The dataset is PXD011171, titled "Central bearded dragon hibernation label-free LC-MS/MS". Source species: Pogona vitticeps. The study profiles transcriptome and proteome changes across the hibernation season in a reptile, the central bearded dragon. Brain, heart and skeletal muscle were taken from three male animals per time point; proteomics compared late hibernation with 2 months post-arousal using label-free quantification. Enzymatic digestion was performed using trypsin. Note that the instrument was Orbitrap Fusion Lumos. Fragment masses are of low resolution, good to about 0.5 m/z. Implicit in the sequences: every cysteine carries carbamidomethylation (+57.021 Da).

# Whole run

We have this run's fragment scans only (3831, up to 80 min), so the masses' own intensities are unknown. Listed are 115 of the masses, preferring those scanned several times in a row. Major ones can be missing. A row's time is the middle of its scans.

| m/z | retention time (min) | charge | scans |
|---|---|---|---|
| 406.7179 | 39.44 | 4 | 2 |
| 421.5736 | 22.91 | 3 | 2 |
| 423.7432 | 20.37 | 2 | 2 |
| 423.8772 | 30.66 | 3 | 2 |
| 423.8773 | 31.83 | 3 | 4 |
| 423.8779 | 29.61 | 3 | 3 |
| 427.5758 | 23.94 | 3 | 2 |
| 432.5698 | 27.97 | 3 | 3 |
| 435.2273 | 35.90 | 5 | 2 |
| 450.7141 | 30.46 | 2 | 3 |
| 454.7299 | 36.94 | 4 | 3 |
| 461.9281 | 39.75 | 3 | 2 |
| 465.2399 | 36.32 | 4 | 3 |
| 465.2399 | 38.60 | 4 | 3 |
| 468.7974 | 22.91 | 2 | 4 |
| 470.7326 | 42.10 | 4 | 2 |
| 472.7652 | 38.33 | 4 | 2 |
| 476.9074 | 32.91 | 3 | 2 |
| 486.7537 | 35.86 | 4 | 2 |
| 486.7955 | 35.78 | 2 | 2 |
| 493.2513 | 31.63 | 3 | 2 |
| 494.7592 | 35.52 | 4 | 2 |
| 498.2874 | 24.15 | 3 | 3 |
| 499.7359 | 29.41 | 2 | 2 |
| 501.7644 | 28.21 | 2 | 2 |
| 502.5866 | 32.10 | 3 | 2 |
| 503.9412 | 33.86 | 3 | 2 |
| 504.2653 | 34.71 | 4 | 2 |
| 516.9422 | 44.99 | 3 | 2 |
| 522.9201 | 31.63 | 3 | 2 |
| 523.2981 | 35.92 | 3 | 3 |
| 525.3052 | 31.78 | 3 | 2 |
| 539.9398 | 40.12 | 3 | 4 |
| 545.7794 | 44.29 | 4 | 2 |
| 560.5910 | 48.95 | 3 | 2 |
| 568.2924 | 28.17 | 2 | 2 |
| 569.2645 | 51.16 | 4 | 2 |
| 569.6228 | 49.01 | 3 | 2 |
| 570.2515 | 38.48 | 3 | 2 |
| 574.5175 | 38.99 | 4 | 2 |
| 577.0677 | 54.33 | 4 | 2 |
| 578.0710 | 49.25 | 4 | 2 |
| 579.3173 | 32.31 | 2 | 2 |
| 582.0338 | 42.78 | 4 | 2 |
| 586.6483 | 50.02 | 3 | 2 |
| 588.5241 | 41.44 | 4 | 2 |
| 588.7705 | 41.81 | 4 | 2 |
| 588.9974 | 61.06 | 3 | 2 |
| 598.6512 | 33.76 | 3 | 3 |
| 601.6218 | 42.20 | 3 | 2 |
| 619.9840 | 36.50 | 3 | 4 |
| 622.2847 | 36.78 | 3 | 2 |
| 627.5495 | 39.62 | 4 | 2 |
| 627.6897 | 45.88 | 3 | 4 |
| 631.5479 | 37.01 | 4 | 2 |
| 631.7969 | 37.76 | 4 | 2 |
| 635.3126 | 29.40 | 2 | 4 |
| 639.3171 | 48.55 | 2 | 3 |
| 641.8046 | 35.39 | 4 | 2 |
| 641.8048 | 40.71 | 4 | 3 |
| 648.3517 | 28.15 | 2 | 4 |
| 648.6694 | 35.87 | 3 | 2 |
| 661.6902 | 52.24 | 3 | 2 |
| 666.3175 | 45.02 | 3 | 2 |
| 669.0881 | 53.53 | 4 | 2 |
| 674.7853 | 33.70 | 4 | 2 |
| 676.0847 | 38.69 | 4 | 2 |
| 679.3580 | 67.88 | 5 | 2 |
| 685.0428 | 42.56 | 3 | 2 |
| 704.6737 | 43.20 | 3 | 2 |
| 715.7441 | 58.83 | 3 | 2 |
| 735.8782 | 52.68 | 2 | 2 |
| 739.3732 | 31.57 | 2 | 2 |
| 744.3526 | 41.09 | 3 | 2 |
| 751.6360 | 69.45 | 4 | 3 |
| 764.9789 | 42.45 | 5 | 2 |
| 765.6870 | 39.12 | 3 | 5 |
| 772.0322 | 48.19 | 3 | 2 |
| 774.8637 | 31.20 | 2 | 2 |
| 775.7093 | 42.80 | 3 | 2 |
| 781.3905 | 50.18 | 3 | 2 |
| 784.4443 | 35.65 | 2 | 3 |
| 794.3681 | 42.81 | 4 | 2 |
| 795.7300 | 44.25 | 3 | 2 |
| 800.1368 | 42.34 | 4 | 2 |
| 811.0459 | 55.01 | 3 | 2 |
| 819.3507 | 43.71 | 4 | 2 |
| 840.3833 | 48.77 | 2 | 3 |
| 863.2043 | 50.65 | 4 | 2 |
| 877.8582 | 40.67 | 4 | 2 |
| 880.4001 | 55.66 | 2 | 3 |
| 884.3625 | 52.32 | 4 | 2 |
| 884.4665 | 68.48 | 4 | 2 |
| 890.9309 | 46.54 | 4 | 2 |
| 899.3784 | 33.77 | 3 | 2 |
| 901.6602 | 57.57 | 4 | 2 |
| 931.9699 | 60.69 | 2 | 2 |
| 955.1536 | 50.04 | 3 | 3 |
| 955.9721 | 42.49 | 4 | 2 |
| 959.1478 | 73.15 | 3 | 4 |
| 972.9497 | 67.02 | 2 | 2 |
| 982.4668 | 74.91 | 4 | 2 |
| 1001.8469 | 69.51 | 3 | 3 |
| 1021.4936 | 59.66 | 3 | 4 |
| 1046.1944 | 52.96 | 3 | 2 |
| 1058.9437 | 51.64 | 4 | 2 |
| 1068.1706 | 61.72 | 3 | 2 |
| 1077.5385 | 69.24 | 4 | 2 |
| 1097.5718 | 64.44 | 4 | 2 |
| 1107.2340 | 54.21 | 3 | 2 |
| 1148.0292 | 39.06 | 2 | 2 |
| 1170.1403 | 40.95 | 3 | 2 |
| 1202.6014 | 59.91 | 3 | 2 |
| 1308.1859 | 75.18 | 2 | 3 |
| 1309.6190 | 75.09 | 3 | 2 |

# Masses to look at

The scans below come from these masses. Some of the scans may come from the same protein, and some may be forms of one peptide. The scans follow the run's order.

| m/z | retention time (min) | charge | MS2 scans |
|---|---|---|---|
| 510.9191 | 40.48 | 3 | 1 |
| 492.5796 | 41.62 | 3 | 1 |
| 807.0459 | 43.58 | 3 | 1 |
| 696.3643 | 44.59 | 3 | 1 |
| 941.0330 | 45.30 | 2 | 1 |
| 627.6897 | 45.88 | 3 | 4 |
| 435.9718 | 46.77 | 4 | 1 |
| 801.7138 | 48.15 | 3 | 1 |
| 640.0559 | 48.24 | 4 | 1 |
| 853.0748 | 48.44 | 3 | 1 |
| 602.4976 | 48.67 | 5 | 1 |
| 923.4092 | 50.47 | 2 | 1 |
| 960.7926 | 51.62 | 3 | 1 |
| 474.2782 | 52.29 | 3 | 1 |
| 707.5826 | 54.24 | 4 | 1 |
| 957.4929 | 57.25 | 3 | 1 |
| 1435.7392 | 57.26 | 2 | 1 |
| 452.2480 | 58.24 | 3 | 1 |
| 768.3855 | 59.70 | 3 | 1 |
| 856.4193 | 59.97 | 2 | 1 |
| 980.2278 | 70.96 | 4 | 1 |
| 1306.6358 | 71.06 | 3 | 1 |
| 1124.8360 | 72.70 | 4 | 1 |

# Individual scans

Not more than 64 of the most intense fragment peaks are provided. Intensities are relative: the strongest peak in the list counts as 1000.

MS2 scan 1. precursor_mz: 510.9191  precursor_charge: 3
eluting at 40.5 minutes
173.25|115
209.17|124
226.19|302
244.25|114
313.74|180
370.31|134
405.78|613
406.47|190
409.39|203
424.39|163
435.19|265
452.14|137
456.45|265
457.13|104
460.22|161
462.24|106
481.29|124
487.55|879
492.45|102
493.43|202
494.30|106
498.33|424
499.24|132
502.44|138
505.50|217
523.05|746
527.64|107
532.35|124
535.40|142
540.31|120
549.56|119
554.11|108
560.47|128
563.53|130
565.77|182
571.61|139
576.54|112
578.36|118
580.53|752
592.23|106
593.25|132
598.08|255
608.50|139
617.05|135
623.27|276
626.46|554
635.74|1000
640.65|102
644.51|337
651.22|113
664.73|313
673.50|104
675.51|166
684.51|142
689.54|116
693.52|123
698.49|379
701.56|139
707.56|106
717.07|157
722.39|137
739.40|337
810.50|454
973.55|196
Possible sequences:
1. ENQDAYAIKSYTK [near certain, 99%]
From: acetyl-CoA C-acetyltransferase (ACAT1, A0A6J0UHU2)
Peaks accounted for: y4 = 498.33, y5 = 626.46, y5++ = 313.74, y6 = 739.40, y6++ = 370.31, y7 = 810.50, y7++ = 405.78, y8 = 973.55, y8++ = 487.55, y9++ = 523.05, y10++ = 580.53, y11++ = 644.51, y12++ = 701.56, y4-NH3 = 481.29, b2-H2O = 226.19, b2 or b4++ = 244.25, y4 isotope = 499.24

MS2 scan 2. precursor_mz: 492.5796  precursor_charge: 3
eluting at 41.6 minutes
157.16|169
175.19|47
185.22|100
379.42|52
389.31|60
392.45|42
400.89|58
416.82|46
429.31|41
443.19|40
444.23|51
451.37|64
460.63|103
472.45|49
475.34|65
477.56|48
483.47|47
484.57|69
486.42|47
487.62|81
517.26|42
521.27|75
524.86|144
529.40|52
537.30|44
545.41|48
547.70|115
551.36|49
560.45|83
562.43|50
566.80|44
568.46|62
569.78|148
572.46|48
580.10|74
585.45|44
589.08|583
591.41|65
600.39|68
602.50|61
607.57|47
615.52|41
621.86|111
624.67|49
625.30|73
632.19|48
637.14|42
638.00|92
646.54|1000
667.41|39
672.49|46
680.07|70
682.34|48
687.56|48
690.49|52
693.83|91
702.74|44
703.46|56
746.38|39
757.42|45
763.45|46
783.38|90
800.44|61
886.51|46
Possible sequences:
1. ALDGAFTPENRER [near certain, 99%]
From: Talin-1 isoform X1 (TLN1, A0ABM5FV19)
Peaks accounted for: y1 = 175.19, y3 = 460.63, y5 = 703.46, y6 = 800.44, y6++ = 400.89, y8++ = 524.86, y9++ = 560.45, y10++ = 589.08, y11++ = 646.54, b2 = 185.22, y6-NH3 = 783.38, y12-H2O++ = 693.83, a2 or y1-H2O = 157.16

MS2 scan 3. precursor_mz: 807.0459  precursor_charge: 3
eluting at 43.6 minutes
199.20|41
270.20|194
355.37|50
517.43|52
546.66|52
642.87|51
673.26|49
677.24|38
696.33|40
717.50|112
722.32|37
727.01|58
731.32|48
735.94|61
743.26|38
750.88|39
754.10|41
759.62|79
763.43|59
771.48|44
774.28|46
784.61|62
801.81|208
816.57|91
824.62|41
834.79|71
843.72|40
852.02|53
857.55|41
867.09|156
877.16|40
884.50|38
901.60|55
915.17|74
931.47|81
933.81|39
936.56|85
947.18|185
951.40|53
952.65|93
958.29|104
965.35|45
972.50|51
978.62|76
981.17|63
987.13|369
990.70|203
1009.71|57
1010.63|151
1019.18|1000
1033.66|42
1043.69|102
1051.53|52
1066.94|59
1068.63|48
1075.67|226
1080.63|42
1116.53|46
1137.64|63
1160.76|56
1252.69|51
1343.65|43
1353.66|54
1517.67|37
Possible sequences:
1. VGLIGSCTNSSYEDM[+15.9949]GRSTAVAK [near certain, 99%]
From: Aconitate hydratase, mitochondrial (ACO2, A0A6J0T4R1)
Peaks accounted for: y9 = 936.56, y10 = 1051.53, y12 = 1343.65, y14 = 1517.67, y14++ = 759.62, y15++ = 816.57, y16++ = 867.09, y17++ = 947.18, y18++ = 990.70, y19++ = 1019.18, y20++ = 1075.67, y20+++ = 717.50, y22++ = 1160.76, b3 = 270.20, y8-H2O = 771.48, b9-H2O = 884.50, b10-NH3 = 972.50

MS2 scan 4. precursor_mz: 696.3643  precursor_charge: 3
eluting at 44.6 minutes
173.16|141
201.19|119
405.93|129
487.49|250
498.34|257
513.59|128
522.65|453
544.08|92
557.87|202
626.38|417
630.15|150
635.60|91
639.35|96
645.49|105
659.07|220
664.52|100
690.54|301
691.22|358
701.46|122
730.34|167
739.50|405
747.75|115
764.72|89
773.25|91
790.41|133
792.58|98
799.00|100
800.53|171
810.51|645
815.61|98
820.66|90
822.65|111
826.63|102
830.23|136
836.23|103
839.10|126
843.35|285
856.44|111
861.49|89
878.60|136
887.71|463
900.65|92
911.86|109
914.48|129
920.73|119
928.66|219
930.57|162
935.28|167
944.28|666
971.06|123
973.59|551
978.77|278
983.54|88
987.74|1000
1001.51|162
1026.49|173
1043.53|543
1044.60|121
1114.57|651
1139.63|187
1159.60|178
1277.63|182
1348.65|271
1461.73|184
Against scan 1, the neutral mass is about 556.34 Da heavier. Recurring here: scan 1's y4, y5, y6, y7, y7++, y8, y8++ and y12++.
Possible sequences:
1. LSISRENQDAYAIKSYTK [near certain, 99%]
From: acetyl-CoA C-acetyltransferase (ACAT1, A0A6J0UHU2)
Peaks accounted for: y4 = 498.34, y5 = 626.38, y6 = 739.50, y7 = 810.51, y7++ = 405.93, y8 = 973.59, y8++ = 487.49, y10 = 1159.60, y12++ = 701.46, y15++ = 887.71, y16++ = 944.28, y17++ = 987.74, b2 = 201.19, b7 = 800.53, b9 = 1043.53, b10 = 1114.57, b10++ = 557.87, b11 = 1277.63, b11++ = 639.35, b12 = 1348.65, b13 = 1461.73, b15++ = 839.10, b16++ = 920.73, b17++ = 971.06, y7-H2O = 792.58, y15-H2O++ = 878.60, a2 = 173.16, b9++ or y9++ = 522.65, b9-NH3 or y9-H2O = 1026.49, p-H2O+++ = 690.54

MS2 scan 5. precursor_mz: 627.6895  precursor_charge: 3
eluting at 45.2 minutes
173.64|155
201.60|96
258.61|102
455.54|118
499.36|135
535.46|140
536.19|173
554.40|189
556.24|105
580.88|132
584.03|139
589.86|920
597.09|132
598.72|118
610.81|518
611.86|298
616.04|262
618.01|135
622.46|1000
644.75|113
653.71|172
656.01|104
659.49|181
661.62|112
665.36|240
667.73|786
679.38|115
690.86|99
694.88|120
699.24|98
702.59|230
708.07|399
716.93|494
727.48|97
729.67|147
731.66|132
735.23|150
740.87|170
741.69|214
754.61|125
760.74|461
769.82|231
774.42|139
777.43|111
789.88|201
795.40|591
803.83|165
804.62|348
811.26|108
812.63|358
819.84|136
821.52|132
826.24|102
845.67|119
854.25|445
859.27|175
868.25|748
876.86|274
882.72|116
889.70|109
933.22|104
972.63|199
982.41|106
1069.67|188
Possible sequences:
1. DARREALPPTIIVSSQK [near certain, 99%]
From: NADH dehydrogenase [ubiquinone] 1 alpha subcomplex subunit 7 (NDUFA7, A0A6J0SJM1)
Peaks accounted for: y6 = 661.62, y7 = 774.42, y9 = 972.63, y10 = 1069.67, y10++ = 535.46, b4 = 499.36, b6 = 699.24, b7 = 812.63, b8++ = 455.54, b10++ = 554.40, b11++ = 610.81, b12++ = 667.73, b13++ = 716.93, b14++ = 760.74, b16++ = 868.25, b13-H2O++ = 708.07

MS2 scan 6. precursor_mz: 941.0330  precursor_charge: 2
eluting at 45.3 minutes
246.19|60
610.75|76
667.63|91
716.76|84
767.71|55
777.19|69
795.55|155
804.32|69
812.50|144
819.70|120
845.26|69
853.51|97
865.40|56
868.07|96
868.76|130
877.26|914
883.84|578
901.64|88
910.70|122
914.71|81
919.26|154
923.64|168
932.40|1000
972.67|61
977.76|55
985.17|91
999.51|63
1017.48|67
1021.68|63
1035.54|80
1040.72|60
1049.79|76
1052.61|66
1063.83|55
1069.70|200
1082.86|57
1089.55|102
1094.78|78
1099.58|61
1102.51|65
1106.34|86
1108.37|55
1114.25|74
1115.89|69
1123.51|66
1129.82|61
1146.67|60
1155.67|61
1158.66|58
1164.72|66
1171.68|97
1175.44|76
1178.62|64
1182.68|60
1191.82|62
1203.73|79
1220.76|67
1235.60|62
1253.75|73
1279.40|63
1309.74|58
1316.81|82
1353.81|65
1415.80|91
Same neutral mass as scan 5, in a different charge state and at about the same time. The peaks in common include scan 5's b7, b12++, b16++, y9 and y10.
Possible sequences:
1. DARREALPPTIIVSSQK [near certain, 99%]
From: NADH dehydrogenase [ubiquinone] 1 alpha subcomplex subunit 7 (NDUFA7, A0A6J0SJM1)
Peaks accounted for: y9 = 972.67, y10 = 1069.70, y11 = 1182.68, y12 = 1253.75, y16++ = 883.84, b7 = 812.50, b11 = 1220.76, b12++ = 667.63, b16++ = 868.07, y10-NH3 = 1052.61, y11-H2O = 1164.72, y12-H2O = 1235.60, b7-NH3 = 795.55, b10-H2O = 1089.55, b11-NH3 = 1203.73, b12-NH3 = 1316.81, b13-NH3 = 1415.80, p-H2O++ = 932.40

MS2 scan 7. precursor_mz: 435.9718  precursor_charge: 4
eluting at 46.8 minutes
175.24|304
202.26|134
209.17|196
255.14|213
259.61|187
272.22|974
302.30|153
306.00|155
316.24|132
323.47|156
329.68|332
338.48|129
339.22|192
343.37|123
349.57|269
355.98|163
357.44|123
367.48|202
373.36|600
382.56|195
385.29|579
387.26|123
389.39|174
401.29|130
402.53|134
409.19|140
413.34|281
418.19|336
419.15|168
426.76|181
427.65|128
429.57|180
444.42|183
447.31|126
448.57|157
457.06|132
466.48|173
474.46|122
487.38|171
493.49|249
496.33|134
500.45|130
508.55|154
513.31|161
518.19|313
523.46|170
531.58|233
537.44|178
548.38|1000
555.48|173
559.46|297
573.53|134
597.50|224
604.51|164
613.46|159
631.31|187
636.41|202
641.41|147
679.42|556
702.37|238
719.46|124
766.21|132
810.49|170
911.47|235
Possible sequences:
1. AHGHDLAKTMMYIPR [near certain, 99%]
From: Cytochrome c oxidase subunit 4 (COX4I1, A0ABM5EUH3)
Peaks accounted for: y1 = 175.24, y2 = 272.22, y3 = 385.29, y4 = 548.38, y5 = 679.42, y6 = 810.49, y7 = 911.47, b2 = 209.17, b4++ = 202.26, b5 = 518.19, b5++ = 259.61, b6 = 631.31, b6++ = 316.24, b7 = 702.37, b9++ = 466.48, b11++ = 597.50, y2-NH3 = 255.14

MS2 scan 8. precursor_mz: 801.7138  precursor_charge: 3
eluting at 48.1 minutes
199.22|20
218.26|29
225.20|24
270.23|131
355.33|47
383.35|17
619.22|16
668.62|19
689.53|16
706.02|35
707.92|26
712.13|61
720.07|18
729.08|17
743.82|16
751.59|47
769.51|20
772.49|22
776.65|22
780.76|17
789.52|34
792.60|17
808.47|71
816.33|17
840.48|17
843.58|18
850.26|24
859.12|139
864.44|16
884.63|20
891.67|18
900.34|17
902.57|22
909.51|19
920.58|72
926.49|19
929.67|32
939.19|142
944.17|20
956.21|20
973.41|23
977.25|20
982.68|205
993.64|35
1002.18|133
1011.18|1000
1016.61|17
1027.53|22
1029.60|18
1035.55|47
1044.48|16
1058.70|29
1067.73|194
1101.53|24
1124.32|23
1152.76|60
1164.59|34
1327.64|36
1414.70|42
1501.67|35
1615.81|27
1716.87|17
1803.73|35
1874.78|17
Relative to scan 3, the neutral mass is about 16.00 Da lighter. Recurring here: that scan's b3. Shifted by that mass, divided by the ion's charge: that scan's y9 to 920.58, y10 to 1035.55, y12 to 1327.64, y14 to 1501.67, y14++ to 751.59.
Possible sequences:
1. VGLIGSCTNSSYEDMGRSTAVAK [near certain, 99%]
From: Aconitate hydratase, mitochondrial (ACO2, A0A6J0T4R1)
Peaks accounted for: y2 = 218.26, y8 = 789.52, y9 = 920.58, y10 = 1035.55, y11 = 1164.59, y12 = 1327.64, y13 = 1414.70, y13++ = 707.92, y14 = 1501.67, y14++ = 751.59, y15 = 1615.81, y15++ = 808.47, y16 = 1716.87, y16++ = 859.12, y17++ = 939.19, y18++ = 982.68, y19++ = 1011.18, y20++ = 1067.73, y20+++ = 712.13, y21++ = 1124.32, y22++ = 1152.76, b3 = 270.23, y8-NH3 = 772.49, y18-H2O++ = 973.41, y19-H2O++ = 1002.18, a4 = 355.33

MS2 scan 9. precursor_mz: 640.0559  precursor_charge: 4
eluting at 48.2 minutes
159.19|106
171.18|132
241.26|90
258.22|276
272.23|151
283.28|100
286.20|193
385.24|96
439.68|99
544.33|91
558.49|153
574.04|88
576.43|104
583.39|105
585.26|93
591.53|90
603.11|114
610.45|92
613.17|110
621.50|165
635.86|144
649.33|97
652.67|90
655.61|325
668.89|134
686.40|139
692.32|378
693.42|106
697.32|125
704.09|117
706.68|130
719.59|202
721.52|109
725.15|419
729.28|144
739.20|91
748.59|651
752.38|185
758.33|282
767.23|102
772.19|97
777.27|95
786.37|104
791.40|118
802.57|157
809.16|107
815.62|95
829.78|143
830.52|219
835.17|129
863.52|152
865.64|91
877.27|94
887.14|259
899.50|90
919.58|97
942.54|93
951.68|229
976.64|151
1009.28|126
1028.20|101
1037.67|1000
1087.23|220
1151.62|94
Possible sequences:
1. WVVVGDENYGEGSSREHAALEPR [near certain, 99%]
From: Aconitate hydratase, mitochondrial (ACO2, A0A6J0T4R1)
Peaks accounted for: y2 = 272.23, y5 = 585.26, y12++ = 655.61, y14++ = 748.59, y15++ = 829.78, y16++ = 887.14, y18++ = 1009.28, y19++ = 1037.67, y19+++ = 692.32, y20++ = 1087.23, y20+++ = 725.15, b2 = 286.20, b3 = 385.24, b8 = 899.50, b17-H2O++ or y17-H2O++ = 942.54, y17++ or b17++ = 951.68, p-H2O++++ = 635.86

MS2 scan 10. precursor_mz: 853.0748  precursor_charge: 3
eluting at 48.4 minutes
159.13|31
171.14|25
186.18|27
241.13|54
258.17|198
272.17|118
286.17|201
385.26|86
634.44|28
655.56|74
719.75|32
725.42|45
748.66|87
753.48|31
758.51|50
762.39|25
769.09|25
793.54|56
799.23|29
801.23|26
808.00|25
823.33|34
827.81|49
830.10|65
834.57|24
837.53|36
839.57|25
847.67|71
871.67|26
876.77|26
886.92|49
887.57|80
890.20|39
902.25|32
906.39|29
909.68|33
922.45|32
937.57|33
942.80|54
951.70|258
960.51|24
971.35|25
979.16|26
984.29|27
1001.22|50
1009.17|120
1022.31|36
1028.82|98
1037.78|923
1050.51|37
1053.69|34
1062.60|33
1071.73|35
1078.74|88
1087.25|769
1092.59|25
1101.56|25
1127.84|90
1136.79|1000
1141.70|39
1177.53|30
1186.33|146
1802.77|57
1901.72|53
The same neutral mass as scan 9, in a different charge state and at about the same time. Recurring here: that scan's y2, y12++, y14++, y15++, y16++, y18++, y19++ and y20++.
Possible sequences:
1. WVVVGDENYGEGSSREHAALEPR [near certain, 99%]
From: Aconitate hydratase, mitochondrial (ACO2, A0A6J0T4R1)
Peaks accounted for: y2 = 272.17, y7 = 793.54, y8 = 922.45, y12++ = 655.56, y14++ = 748.66, y15++ = 830.10, y16++ = 886.92, y18++ = 1009.17, y19++ = 1037.78, y20++ = 1087.25, y21++ = 1136.79, y22++ = 1186.33, b2 = 286.17, b3 = 385.26, b9 = 1062.60, b10-H2O = 1101.56, a2 = 258.17, y17++ or b17++ = 951.70, y19-H2O++ or y19-NH3++ = 1028.82, y9 or y20-NH3++ = 1078.74, y21-H2O++ or y21-NH3++ = 1127.84

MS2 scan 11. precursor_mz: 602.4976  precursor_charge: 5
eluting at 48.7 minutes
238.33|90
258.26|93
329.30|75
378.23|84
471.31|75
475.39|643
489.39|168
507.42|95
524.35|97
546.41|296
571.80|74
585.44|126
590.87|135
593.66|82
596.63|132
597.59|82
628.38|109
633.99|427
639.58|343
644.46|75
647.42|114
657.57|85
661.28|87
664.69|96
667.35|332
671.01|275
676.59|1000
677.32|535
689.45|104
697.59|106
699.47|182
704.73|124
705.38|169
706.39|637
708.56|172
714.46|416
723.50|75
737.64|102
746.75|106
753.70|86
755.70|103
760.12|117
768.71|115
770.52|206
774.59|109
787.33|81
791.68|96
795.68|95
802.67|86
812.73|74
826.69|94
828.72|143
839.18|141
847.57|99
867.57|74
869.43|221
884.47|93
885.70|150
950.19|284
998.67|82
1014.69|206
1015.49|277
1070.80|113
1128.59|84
Possible sequences:
1. KCSIPLANKPFVYHNEQIYCAPCAK [near certain, 99%]
From: Four and a half LIM domains protein 1 (FHL1, A0A6J0V5X6)
Peaks accounted for: y3 = 378.23, y4 = 475.39, y4++ = 238.33, y5 = 546.41, y6 = 706.39, y7 = 869.43, y11++ = 677.32, b4 = 489.39, b6 = 699.47, b7 = 770.52, b8 = 884.47, b13++ = 760.12, b14++ = 828.72, b15++ = 885.70, b16++ = 950.19, b17+++ = 676.59, b18++ = 1070.80, b18+++ = 714.46, b4-H2O = 471.31, b8-NH3 = 867.57, b16+++ or y15+++ = 633.99

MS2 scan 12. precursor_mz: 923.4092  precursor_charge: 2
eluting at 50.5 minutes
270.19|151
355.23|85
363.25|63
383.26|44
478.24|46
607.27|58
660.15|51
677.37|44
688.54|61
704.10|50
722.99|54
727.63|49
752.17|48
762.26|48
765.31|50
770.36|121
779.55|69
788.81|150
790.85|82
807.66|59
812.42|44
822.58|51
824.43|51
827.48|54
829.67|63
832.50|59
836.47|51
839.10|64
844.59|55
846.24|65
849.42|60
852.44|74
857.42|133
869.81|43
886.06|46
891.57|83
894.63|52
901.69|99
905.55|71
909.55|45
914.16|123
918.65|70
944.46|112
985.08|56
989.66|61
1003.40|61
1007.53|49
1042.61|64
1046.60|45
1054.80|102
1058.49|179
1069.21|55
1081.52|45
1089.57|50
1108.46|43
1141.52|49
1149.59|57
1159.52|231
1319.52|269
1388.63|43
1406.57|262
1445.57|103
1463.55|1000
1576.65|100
Relative to scan 8, the neutral mass is about 557.32 Da lighter. The peaks in common include scan 8's b3. Shifted by that mass: that scan's y9 to 363.25 (y3 here), y10 to 478.24 (y4 here), y11 to 607.27 (y5 here), y12 to 770.36 (y6 here), y13 to 857.42 (y7 here).
Possible sequences:
1. VGLIGSCTNSSYEDMGR [near certain, 99%]
From: Aconitate hydratase, mitochondrial (ACO2, A0A6J0T4R1)
Peaks accounted for: y3 = 363.25, y4 = 478.24, y5 = 607.27, y6 = 770.36, y7 = 857.42, y8 = 944.46, y9 = 1058.49, y10 = 1159.52, y11 = 1319.52, y12 = 1406.57, y13 = 1463.55, y14 = 1576.65, y14++ = 788.81, b3 = 270.19, b4 = 383.26, b10 = 989.66, y10-H2O = 1141.52, y12-H2O = 1388.63, y13-H2O = 1445.57, a4 = 355.23, p-H2O++ = 914.16

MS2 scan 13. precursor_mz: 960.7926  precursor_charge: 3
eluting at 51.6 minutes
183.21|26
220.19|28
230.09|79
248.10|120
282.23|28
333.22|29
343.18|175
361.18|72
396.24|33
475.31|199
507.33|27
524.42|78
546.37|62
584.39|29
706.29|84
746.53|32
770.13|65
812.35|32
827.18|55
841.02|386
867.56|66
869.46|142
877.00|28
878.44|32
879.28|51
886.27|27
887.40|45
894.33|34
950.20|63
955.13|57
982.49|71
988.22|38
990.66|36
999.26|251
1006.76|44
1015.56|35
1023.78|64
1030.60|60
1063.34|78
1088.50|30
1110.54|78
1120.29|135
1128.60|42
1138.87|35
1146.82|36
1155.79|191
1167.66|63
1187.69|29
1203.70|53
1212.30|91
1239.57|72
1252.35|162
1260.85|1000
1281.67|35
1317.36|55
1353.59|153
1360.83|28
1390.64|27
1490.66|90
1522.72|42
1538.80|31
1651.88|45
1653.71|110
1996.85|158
Compared with scan 11, the neutral mass is about 128.10 Da lighter. Shared peaks include scan 11's y4, y5, y6 and y7. Shifted by that mass, divided by the ion's charge: scan 11's b18++ to 1006.76 (b17++ here).
Possible sequences:
1. CSIPLANKPFVYHNEQIYCAPCAK [near certain, 99%]
From: Four and a half LIM domains protein 1 (FHL1, A0A6J0V5X6)
Peaks accounted for: y4 = 475.31, y5 = 546.37, y6 = 706.29, y7 = 869.46, y8 = 982.49, y9 = 1110.54, y10 = 1239.57, y11 = 1353.59, y12 = 1490.66, y13 = 1653.71, y16 = 1996.85, y16++ = 999.26, y18++ = 1120.29, y19++ = 1155.79, y20++ = 1212.30, y21++ = 1260.85, y21+++ = 841.02, y22++ = 1317.36, y23++ = 1360.83, b2 = 248.10, b10 = 1128.60, b12 = 1390.64, b17++ = 1006.76, b21++ = 1252.35, b2-H2O = 230.09, b3-H2O = 343.18, a2 = 220.19, a3 = 333.22

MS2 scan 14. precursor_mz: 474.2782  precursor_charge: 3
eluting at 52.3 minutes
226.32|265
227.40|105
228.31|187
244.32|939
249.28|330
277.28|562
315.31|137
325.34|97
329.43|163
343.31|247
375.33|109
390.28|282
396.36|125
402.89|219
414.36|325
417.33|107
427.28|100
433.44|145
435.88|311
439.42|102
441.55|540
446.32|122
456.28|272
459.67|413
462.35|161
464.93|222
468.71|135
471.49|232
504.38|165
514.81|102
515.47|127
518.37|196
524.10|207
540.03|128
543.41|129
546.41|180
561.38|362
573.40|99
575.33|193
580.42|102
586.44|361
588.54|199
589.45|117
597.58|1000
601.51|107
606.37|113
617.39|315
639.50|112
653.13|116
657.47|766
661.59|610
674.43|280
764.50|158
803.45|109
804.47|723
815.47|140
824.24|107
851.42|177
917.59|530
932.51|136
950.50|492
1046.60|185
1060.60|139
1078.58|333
Possible sequences:
1. VKFELFADKVPK [near certain, 99%]
From: Peptidyl-prolyl cis-trans isomerase (PPIA, A0A6J0UGD9)
Peaks accounted for: y2 = 244.32, y3 = 343.31, y4 = 471.49, y5 = 586.44, y6 = 657.47, y6++ = 329.43, y7 = 804.47, y7++ = 402.89, y8 = 917.59, y8++ = 459.67, y9 = 1046.60, y9++ = 524.10, y10++ = 597.58, y11++ = 661.59, y11+++ = 441.55, b2 = 228.31, b3 = 375.33, b4 = 504.38, b5 = 617.39, b6 = 764.50, b8 = 950.50, b9 = 1078.58, b9++ = 540.03, b8-H2O = 932.51, b9-H2O = 1060.60, b10-H2O++ = 580.42

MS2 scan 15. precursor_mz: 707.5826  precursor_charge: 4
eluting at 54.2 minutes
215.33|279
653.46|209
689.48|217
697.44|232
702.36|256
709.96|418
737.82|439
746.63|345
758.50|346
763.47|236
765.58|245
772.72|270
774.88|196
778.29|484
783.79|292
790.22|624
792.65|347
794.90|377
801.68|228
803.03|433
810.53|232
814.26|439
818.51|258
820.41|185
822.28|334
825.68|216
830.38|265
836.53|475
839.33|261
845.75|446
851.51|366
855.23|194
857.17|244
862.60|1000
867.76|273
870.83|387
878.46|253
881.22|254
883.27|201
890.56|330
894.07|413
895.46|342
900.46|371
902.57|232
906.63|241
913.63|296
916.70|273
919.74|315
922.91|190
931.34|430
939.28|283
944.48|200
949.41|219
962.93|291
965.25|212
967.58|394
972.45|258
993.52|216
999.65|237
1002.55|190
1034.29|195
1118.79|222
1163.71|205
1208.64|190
Possible sequences:
1. EIFAMDDKSENEPIENEAARYDLK [near certain, 99%]
From: Succinate--CoA ligase [GDP-forming] subunit beta, mitochondrial (SUCLG2, A0A6J0UGX2)
Peaks accounted for: y7 = 836.53, y10 = 1208.64, y12++ = 709.96, y13++ = 774.88, y16++ = 939.28, y19++ = 1118.79, y22+++ = 862.60, y23+++ = 900.46, b7 = 822.28, b14++ = 810.53, b16-H2O++ = 922.91, y6 or y13-H2O++ = 765.58, y7-H2O or b21+++ = 818.51

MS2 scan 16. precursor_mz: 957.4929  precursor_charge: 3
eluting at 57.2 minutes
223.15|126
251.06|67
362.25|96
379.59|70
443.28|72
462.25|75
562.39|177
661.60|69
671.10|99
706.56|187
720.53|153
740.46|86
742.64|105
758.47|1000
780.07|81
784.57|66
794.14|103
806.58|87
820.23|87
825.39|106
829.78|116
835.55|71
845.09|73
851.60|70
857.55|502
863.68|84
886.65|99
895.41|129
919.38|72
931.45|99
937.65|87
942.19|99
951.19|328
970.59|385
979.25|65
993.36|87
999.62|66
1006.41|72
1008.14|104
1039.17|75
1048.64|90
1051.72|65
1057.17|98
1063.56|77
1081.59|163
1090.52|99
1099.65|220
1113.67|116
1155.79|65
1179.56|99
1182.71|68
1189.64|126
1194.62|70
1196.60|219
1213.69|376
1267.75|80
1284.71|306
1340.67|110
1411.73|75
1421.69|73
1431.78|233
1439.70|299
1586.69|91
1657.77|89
Possible sequences:
1. SYTKSKEAWDSGVFANEIVPVTVSQK [near certain, 99%]
From: acetyl-CoA C-acetyltransferase (ACAT1, A0A6J0UHU2)
Peaks accounted for: y3 = 362.25, y5 = 562.39, y6 = 661.60, y7 = 758.47, y8 = 857.55, y9 = 970.59, y10 = 1099.65, y11 = 1213.69, y12 = 1284.71, y13 = 1431.78, b2 = 251.06, b9 = 1081.59, b10 = 1196.60, b12 = 1340.67, b12++ = 671.10, b13 = 1439.70, b13++ = 720.53, b14 = 1586.69, b14++ = 794.14, b15 = 1657.77, b17++ = 951.19, b19++ = 1057.17, y4-H2O = 443.28, y7-H2O = 740.46, y12-NH3 = 1267.75, b4-H2O = 462.25, b9-H2O = 1063.56, b10-NH3 = 1179.56, b13-H2O = 1421.69, b17-H2O++ = 942.19, a2 = 223.15, a13 = 1411.73, b15++ or y16-NH3++ = 829.78, b16++ or y17-H2O++ = 886.65, b8 or y17++ = 895.41

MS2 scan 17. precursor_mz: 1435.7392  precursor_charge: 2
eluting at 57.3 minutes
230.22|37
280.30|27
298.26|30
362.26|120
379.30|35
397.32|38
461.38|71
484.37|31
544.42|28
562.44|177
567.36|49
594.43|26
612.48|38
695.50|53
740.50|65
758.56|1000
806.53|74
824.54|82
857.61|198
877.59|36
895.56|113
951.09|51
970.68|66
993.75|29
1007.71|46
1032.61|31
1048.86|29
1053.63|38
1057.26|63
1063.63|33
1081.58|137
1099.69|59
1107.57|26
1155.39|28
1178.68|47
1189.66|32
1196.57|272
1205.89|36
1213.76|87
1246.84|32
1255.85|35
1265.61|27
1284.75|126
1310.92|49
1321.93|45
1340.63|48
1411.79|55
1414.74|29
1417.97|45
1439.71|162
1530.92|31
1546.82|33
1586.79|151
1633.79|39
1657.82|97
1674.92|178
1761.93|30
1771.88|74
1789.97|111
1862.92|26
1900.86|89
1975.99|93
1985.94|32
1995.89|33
The same neutral mass as scan 16, at another charge and at about the same time. The peaks in common include scan 16's y3, y5, y7, y8, y9, y10, y11 and y12.
Possible sequences:
1. SYTKSKEAWDSGVFANEIVPVTVSQK [very likely, 90%]
From: acetyl-CoA C-acetyltransferase (ACAT1, A0A6J0UHU2)
Peaks accounted for: y3 = 362.26, y4 = 461.38, y5 = 562.44, y7 = 758.56, y8 = 857.61, y9 = 970.68, y10 = 1099.69, y11 = 1213.76, y12 = 1284.75, y14 = 1530.92, y16 = 1674.92, y17 = 1789.97, y18 = 1975.99, y24++ = 1310.92, b5 = 567.36, b6 = 695.50, b7 = 824.54, b9 = 1081.58, b10 = 1196.57, b12 = 1340.63, b13 = 1439.71, b14 = 1586.79, b15 = 1657.82, b16 = 1771.88, b17 = 1900.86, y5-H2O = 544.42, y7-H2O = 740.50, y13-NH3 = 1414.74, b7-H2O = 806.53, b8-H2O = 877.59, b9-H2O = 1063.63, b10-H2O = 1178.68, b11-H2O = 1265.61, b18-H2O = 1995.89, a9 = 1053.63, a13 = 1411.79, a18 = 1985.94, b8 or y17++ = 895.56

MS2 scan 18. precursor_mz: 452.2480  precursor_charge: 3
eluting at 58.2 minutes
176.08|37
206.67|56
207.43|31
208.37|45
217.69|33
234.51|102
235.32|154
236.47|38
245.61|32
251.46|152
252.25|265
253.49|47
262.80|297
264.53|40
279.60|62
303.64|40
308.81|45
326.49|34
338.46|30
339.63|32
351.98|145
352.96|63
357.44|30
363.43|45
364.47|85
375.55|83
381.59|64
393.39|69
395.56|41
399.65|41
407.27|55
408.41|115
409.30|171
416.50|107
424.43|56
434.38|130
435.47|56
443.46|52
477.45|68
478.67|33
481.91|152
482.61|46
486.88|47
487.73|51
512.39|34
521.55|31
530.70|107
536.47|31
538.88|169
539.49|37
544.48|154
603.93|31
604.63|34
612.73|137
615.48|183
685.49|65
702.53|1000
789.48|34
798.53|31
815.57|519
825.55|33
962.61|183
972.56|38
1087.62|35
Possible sequences:
1. MFNFISAQLKR [near certain, 99%]
From: Cytochrome c oxidase subunit NDUFA4-like (LOC110082606, A0A6J0UCI9)
Peaks accounted for: y3 = 416.50, y4 = 544.48, y5 = 615.48, y6 = 702.53, y6++ = 351.98, y7 = 815.57, y7++ = 408.41, y8 = 962.61, y8++ = 481.91, y9++ = 538.88, y10++ = 612.73, b3 = 393.39, y6-NH3 = 685.49, y7-NH3 = 798.53

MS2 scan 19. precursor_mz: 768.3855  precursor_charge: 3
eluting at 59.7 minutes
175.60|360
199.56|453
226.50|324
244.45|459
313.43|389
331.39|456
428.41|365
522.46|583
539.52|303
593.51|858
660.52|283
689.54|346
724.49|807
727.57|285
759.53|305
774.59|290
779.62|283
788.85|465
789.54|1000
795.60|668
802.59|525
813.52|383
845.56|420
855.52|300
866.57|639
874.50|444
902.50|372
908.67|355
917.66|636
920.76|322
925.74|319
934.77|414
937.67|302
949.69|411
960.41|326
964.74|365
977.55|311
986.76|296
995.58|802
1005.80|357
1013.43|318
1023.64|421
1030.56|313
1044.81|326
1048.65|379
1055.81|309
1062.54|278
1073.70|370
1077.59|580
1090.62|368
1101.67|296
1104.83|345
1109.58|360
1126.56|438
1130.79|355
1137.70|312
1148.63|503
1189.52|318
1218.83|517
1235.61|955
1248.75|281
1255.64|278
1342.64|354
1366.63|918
Possible sequences:
1. ILNESGLPIMSACDLEDAARK [very likely, 90%]
From: Succinate--CoA ligase [GDP-forming] subunit beta, mitochondrial (SUCLG2, A0A6J0UGX2)
Peaks accounted for: y6 = 689.54, y7 = 802.59, y9 = 1077.59, y10 = 1148.63, y11 = 1235.61, y12 = 1366.63, y14++ = 788.85, y15++ = 845.56, b7 = 727.57, b9 = 937.67, y17++ or y8 = 917.66

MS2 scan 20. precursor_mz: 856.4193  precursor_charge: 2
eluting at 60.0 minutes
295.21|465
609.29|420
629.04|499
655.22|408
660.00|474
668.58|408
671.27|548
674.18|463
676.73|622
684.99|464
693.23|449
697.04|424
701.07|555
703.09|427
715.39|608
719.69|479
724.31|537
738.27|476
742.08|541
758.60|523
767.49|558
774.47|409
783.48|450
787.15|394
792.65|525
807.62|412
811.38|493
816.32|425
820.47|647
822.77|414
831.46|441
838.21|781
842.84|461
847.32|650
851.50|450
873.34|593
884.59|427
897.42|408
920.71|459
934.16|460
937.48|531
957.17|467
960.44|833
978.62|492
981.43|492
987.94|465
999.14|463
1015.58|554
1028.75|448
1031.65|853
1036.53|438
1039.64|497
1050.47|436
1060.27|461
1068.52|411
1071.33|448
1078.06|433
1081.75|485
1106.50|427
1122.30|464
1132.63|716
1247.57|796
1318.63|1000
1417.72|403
Possible sequences:
1. FFVADTASEALEAANR [likely, 75%]
From: Succinate--CoA ligase [GDP-forming] subunit beta, mitochondrial (SUCLG2, A0A6J0UGX2), if the peptide is right
Peaks accounted for: y8 = 873.34, y9 = 960.44, y10 = 1031.65, y11 = 1132.63, y12 = 1247.57, y13 = 1318.63, y13++ = 660.00, y14 = 1417.72, b2 = 295.21, p-H2O++ = 847.32

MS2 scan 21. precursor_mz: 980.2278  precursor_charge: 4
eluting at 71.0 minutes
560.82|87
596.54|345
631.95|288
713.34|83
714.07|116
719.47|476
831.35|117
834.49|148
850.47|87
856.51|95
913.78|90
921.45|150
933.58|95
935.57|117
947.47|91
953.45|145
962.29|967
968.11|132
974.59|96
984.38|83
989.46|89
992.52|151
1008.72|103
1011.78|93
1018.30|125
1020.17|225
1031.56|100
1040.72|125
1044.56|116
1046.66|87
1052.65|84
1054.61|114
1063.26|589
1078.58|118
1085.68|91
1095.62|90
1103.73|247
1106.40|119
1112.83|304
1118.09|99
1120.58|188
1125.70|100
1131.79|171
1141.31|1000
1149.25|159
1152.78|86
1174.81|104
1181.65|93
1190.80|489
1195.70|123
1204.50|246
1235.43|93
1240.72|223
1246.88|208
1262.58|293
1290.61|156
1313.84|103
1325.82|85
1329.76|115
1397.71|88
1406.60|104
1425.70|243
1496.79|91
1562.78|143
Possible sequences:
1. ALCGFTEAAAQAAYLVGVSDPNSQAGQHGLVDPTQFAR [near certain, 99%]
From: Talin-1 isoform X1 (TLN1, A0ABM5FV19)
Peaks accounted for: y6 = 719.47, y7 = 834.49, y8 = 933.58, y9 = 1046.66, y10 = 1103.73, y11 = 1240.72, y14 = 1496.79, y16++ = 856.51, y18++ = 962.29, y20++ = 1063.26, y21++ = 1112.83, y22++ = 1141.31, y23++ = 1190.80, b8 = 850.47, b9 = 921.45, b10 = 992.52, b11 = 1120.58, b12++ = 596.54, b13 = 1262.58, y10-H2O = 1085.68, a14 = 1397.71, b14 or y13 = 1425.70

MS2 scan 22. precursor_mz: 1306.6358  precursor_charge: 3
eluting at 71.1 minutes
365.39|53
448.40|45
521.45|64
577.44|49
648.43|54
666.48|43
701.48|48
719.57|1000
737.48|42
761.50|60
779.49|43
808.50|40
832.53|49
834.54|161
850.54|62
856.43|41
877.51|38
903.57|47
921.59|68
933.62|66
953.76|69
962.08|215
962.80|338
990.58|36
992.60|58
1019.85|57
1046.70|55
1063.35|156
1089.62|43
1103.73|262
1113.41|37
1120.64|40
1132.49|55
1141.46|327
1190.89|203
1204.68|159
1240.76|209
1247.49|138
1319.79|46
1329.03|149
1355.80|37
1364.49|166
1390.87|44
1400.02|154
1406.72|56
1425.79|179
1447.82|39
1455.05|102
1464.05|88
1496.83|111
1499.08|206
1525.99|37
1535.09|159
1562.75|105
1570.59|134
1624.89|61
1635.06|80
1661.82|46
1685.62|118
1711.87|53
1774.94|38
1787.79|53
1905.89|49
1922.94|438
Same neutral mass as scan 21, at another charge and at about the same time. The peaks in common include that scan's y9, y10, y11, y14, y18++, y20++, y22++ and y23++.
Possible sequences:
1. ALCGFTEAAAQAAYLVGVSDPNSQAGQHGLVDPTQFAR [near certain, 99%]
From: Talin-1 isoform X1 (TLN1, A0ABM5FV19)
Peaks accounted for: y4 = 521.45, y6 = 719.57, y7 = 834.54, y8 = 933.62, y9 = 1046.70, y10 = 1103.73, y11 = 1240.76, y14 = 1496.83, y15 = 1624.89, y16 = 1711.87, y18 = 1922.94, y18++ = 962.08, y19++ = 1019.85, y20++ = 1063.35, y22++ = 1141.46, y23++ = 1190.89, y25++ = 1329.03, y26++ = 1364.49, y27++ = 1400.02, y28++ = 1464.05, y29++ = 1499.08, y30++ = 1535.09, y31++ = 1570.59, y32++ = 1635.06, y33++ = 1685.62, b7 = 779.49, b8 = 850.54, b9 = 921.59, b10 = 992.60, b11 = 1120.64, y6-H2O = 701.48, y25-H2O++ = 1319.79, y27-H2O++ = 1390.87, y28-H2O++ = 1455.05, y30-H2O++ = 1525.99, b8-H2O = 832.53, b9-H2O = 903.57, y24++ or b25++ = 1247.49, y13 or b14 = 1425.79

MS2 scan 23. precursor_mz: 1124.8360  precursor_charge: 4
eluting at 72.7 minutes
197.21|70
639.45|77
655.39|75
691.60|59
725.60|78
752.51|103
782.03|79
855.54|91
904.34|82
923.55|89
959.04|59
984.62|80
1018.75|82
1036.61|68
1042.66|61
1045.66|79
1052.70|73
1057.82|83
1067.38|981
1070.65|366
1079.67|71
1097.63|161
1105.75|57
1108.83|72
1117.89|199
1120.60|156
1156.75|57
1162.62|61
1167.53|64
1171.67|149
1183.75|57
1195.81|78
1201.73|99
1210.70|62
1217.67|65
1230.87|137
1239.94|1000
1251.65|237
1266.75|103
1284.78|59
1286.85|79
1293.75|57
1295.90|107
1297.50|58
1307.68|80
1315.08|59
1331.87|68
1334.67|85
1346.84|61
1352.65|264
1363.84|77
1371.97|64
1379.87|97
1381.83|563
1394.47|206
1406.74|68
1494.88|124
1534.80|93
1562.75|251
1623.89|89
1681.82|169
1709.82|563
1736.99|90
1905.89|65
Possible sequences:
1. TMMYIPRNEDTPLFPVLPFTPPSDIELPLTPEQQALKEK [near certain, 99%]
From: Cytochrome c oxidase subunit 4 (COX4I1, A0ABM5EUH3)
Peaks accounted for: y9 = 1070.65, y10 = 1171.67, y11 = 1284.78, y12 = 1381.83, y12++ = 691.60, y13 = 1494.88, y14 = 1623.89, y15 = 1736.99, y18++ = 1018.75, y19++ = 1067.38, y20++ = 1117.89, y22++ = 1239.94, y25++ = 1394.47, b10 = 1251.65, b11 = 1352.65, b12++ = 725.60, b13 = 1562.75, b13++ = 782.03, b14 = 1709.82, b14++ = 855.54, b15++ = 904.34, b16 = 1905.89, y9-H2O = 1052.70, y11-H2O = 1266.75, y12-H2O = 1363.84, y20-H2O++ = 1108.83, b11-H2O = 1334.67, a13 = 1534.80, a14 = 1681.82, y22-H2O++ or b21++ = 1230.87, p-H2O++++ = 1120.60

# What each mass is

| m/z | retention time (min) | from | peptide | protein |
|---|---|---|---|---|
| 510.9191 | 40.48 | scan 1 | ENQDAYAIKSYTK | ACAT1 |
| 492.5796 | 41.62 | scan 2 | ALDGAFTPENRER | TLN1 |
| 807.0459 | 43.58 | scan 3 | VGLIGSCTNSSYEDM[+15.9949]GRSTAVAK | ACO2 |
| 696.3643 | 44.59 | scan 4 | LSISRENQDAYAIKSYTK | ACAT1 |
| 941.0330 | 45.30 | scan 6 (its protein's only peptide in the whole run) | DARREALPPTIIVSSQK | NDUFA7 (rests on one peptide) |
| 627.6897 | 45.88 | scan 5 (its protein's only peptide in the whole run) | DARREALPPTIIVSSQK | NDUFA7 (rests on one peptide) |
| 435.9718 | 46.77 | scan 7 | AHGHDLAKTMMYIPR | COX4I1 |
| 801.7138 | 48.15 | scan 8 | VGLIGSCTNSSYEDMGRSTAVAK | ACO2 |
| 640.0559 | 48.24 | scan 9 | WVVVGDENYGEGSSREHAALEPR | ACO2 |
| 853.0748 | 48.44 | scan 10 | WVVVGDENYGEGSSREHAALEPR | ACO2 |
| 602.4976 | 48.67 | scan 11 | KCSIPLANKPFVYHNEQIYCAPCAK | FHL1 |
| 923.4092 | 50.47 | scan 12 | VGLIGSCTNSSYEDMGR | ACO2 |
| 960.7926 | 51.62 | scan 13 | CSIPLANKPFVYHNEQIYCAPCAK | FHL1 |
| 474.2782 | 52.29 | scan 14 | VKFELFADKVPK | PPIA |
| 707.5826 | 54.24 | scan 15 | EIFAMDDKSENEPIENEAARYDLK | SUCLG2 |
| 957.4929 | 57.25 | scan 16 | SYTKSKEAWDSGVFANEIVPVTVSQK | ACAT1 |
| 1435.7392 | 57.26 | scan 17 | SYTKSKEAWDSGVFANEIVPVTVSQK | ACAT1 |
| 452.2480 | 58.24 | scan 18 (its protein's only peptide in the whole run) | MFNFISAQLKR | Cytochrome c oxidase subunit NDUFA4-like (A0A6J0UCI9) (rests on one peptide) |
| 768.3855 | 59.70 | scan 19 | ILNESGLPIMSACDLEDAARK | SUCLG2 |
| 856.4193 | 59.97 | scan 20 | FFVADTASEALEAANR (uncertain) | SUCLG2, if the peptide is right |
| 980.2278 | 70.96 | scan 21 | ALCGFTEAAAQAAYLVGVSDPNSQAGQHGLVDPTQFAR | TLN1 |
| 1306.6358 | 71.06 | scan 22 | ALCGFTEAAAQAAYLVGVSDPNSQAGQHGLVDPTQFAR | TLN1 |
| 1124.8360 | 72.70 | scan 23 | TMMYIPRNEDTPLFPVLPFTPPSDIELPLTPEQQALKEK | COX4I1 |

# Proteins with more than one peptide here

- Scans 1, 4, 16 and 17: 3 peptides of acetyl-CoA C-acetyltransferase (ACAT1, A0A6J0UHU2). These scans cover residues 193-232 of its 416 residues.
- Scans 2, 21 and 22: 2 peptides of Talin-1 isoform X1 (TLN1, A0ABM5FV19). These scans cover residues 1448-1485 and 1561-1573 of its 2559 residues.
- Scans 3, 8, 9, 10 and 12: 3 peptides of Aconitate hydratase, mitochondrial (ACO2, A0A6J0T4R1). These scans cover residues 381-403 and 659-681 of its 783 residues.
- Scans 7 and 23: 2 peptides of Cytochrome c oxidase subunit 4 (COX4I1, A0ABM5EUH3). These scans cover residues 23-69 of its 173 residues.
- Scans 11 and 13: 2 peptides of Four and a half LIM domains protein 1 (FHL1, A0A6J0V5X6). These scans cover residues 271-295 of its 297 residues.
- Scans 15 and 19: 2 peptides of Succinate--CoA ligase [GDP-forming] subunit beta, mitochondrial (SUCLG2, A0A6J0UGX2). These scans cover residues 274-297 and 406-426 of its 434 residues. Scan 20 may belong here too.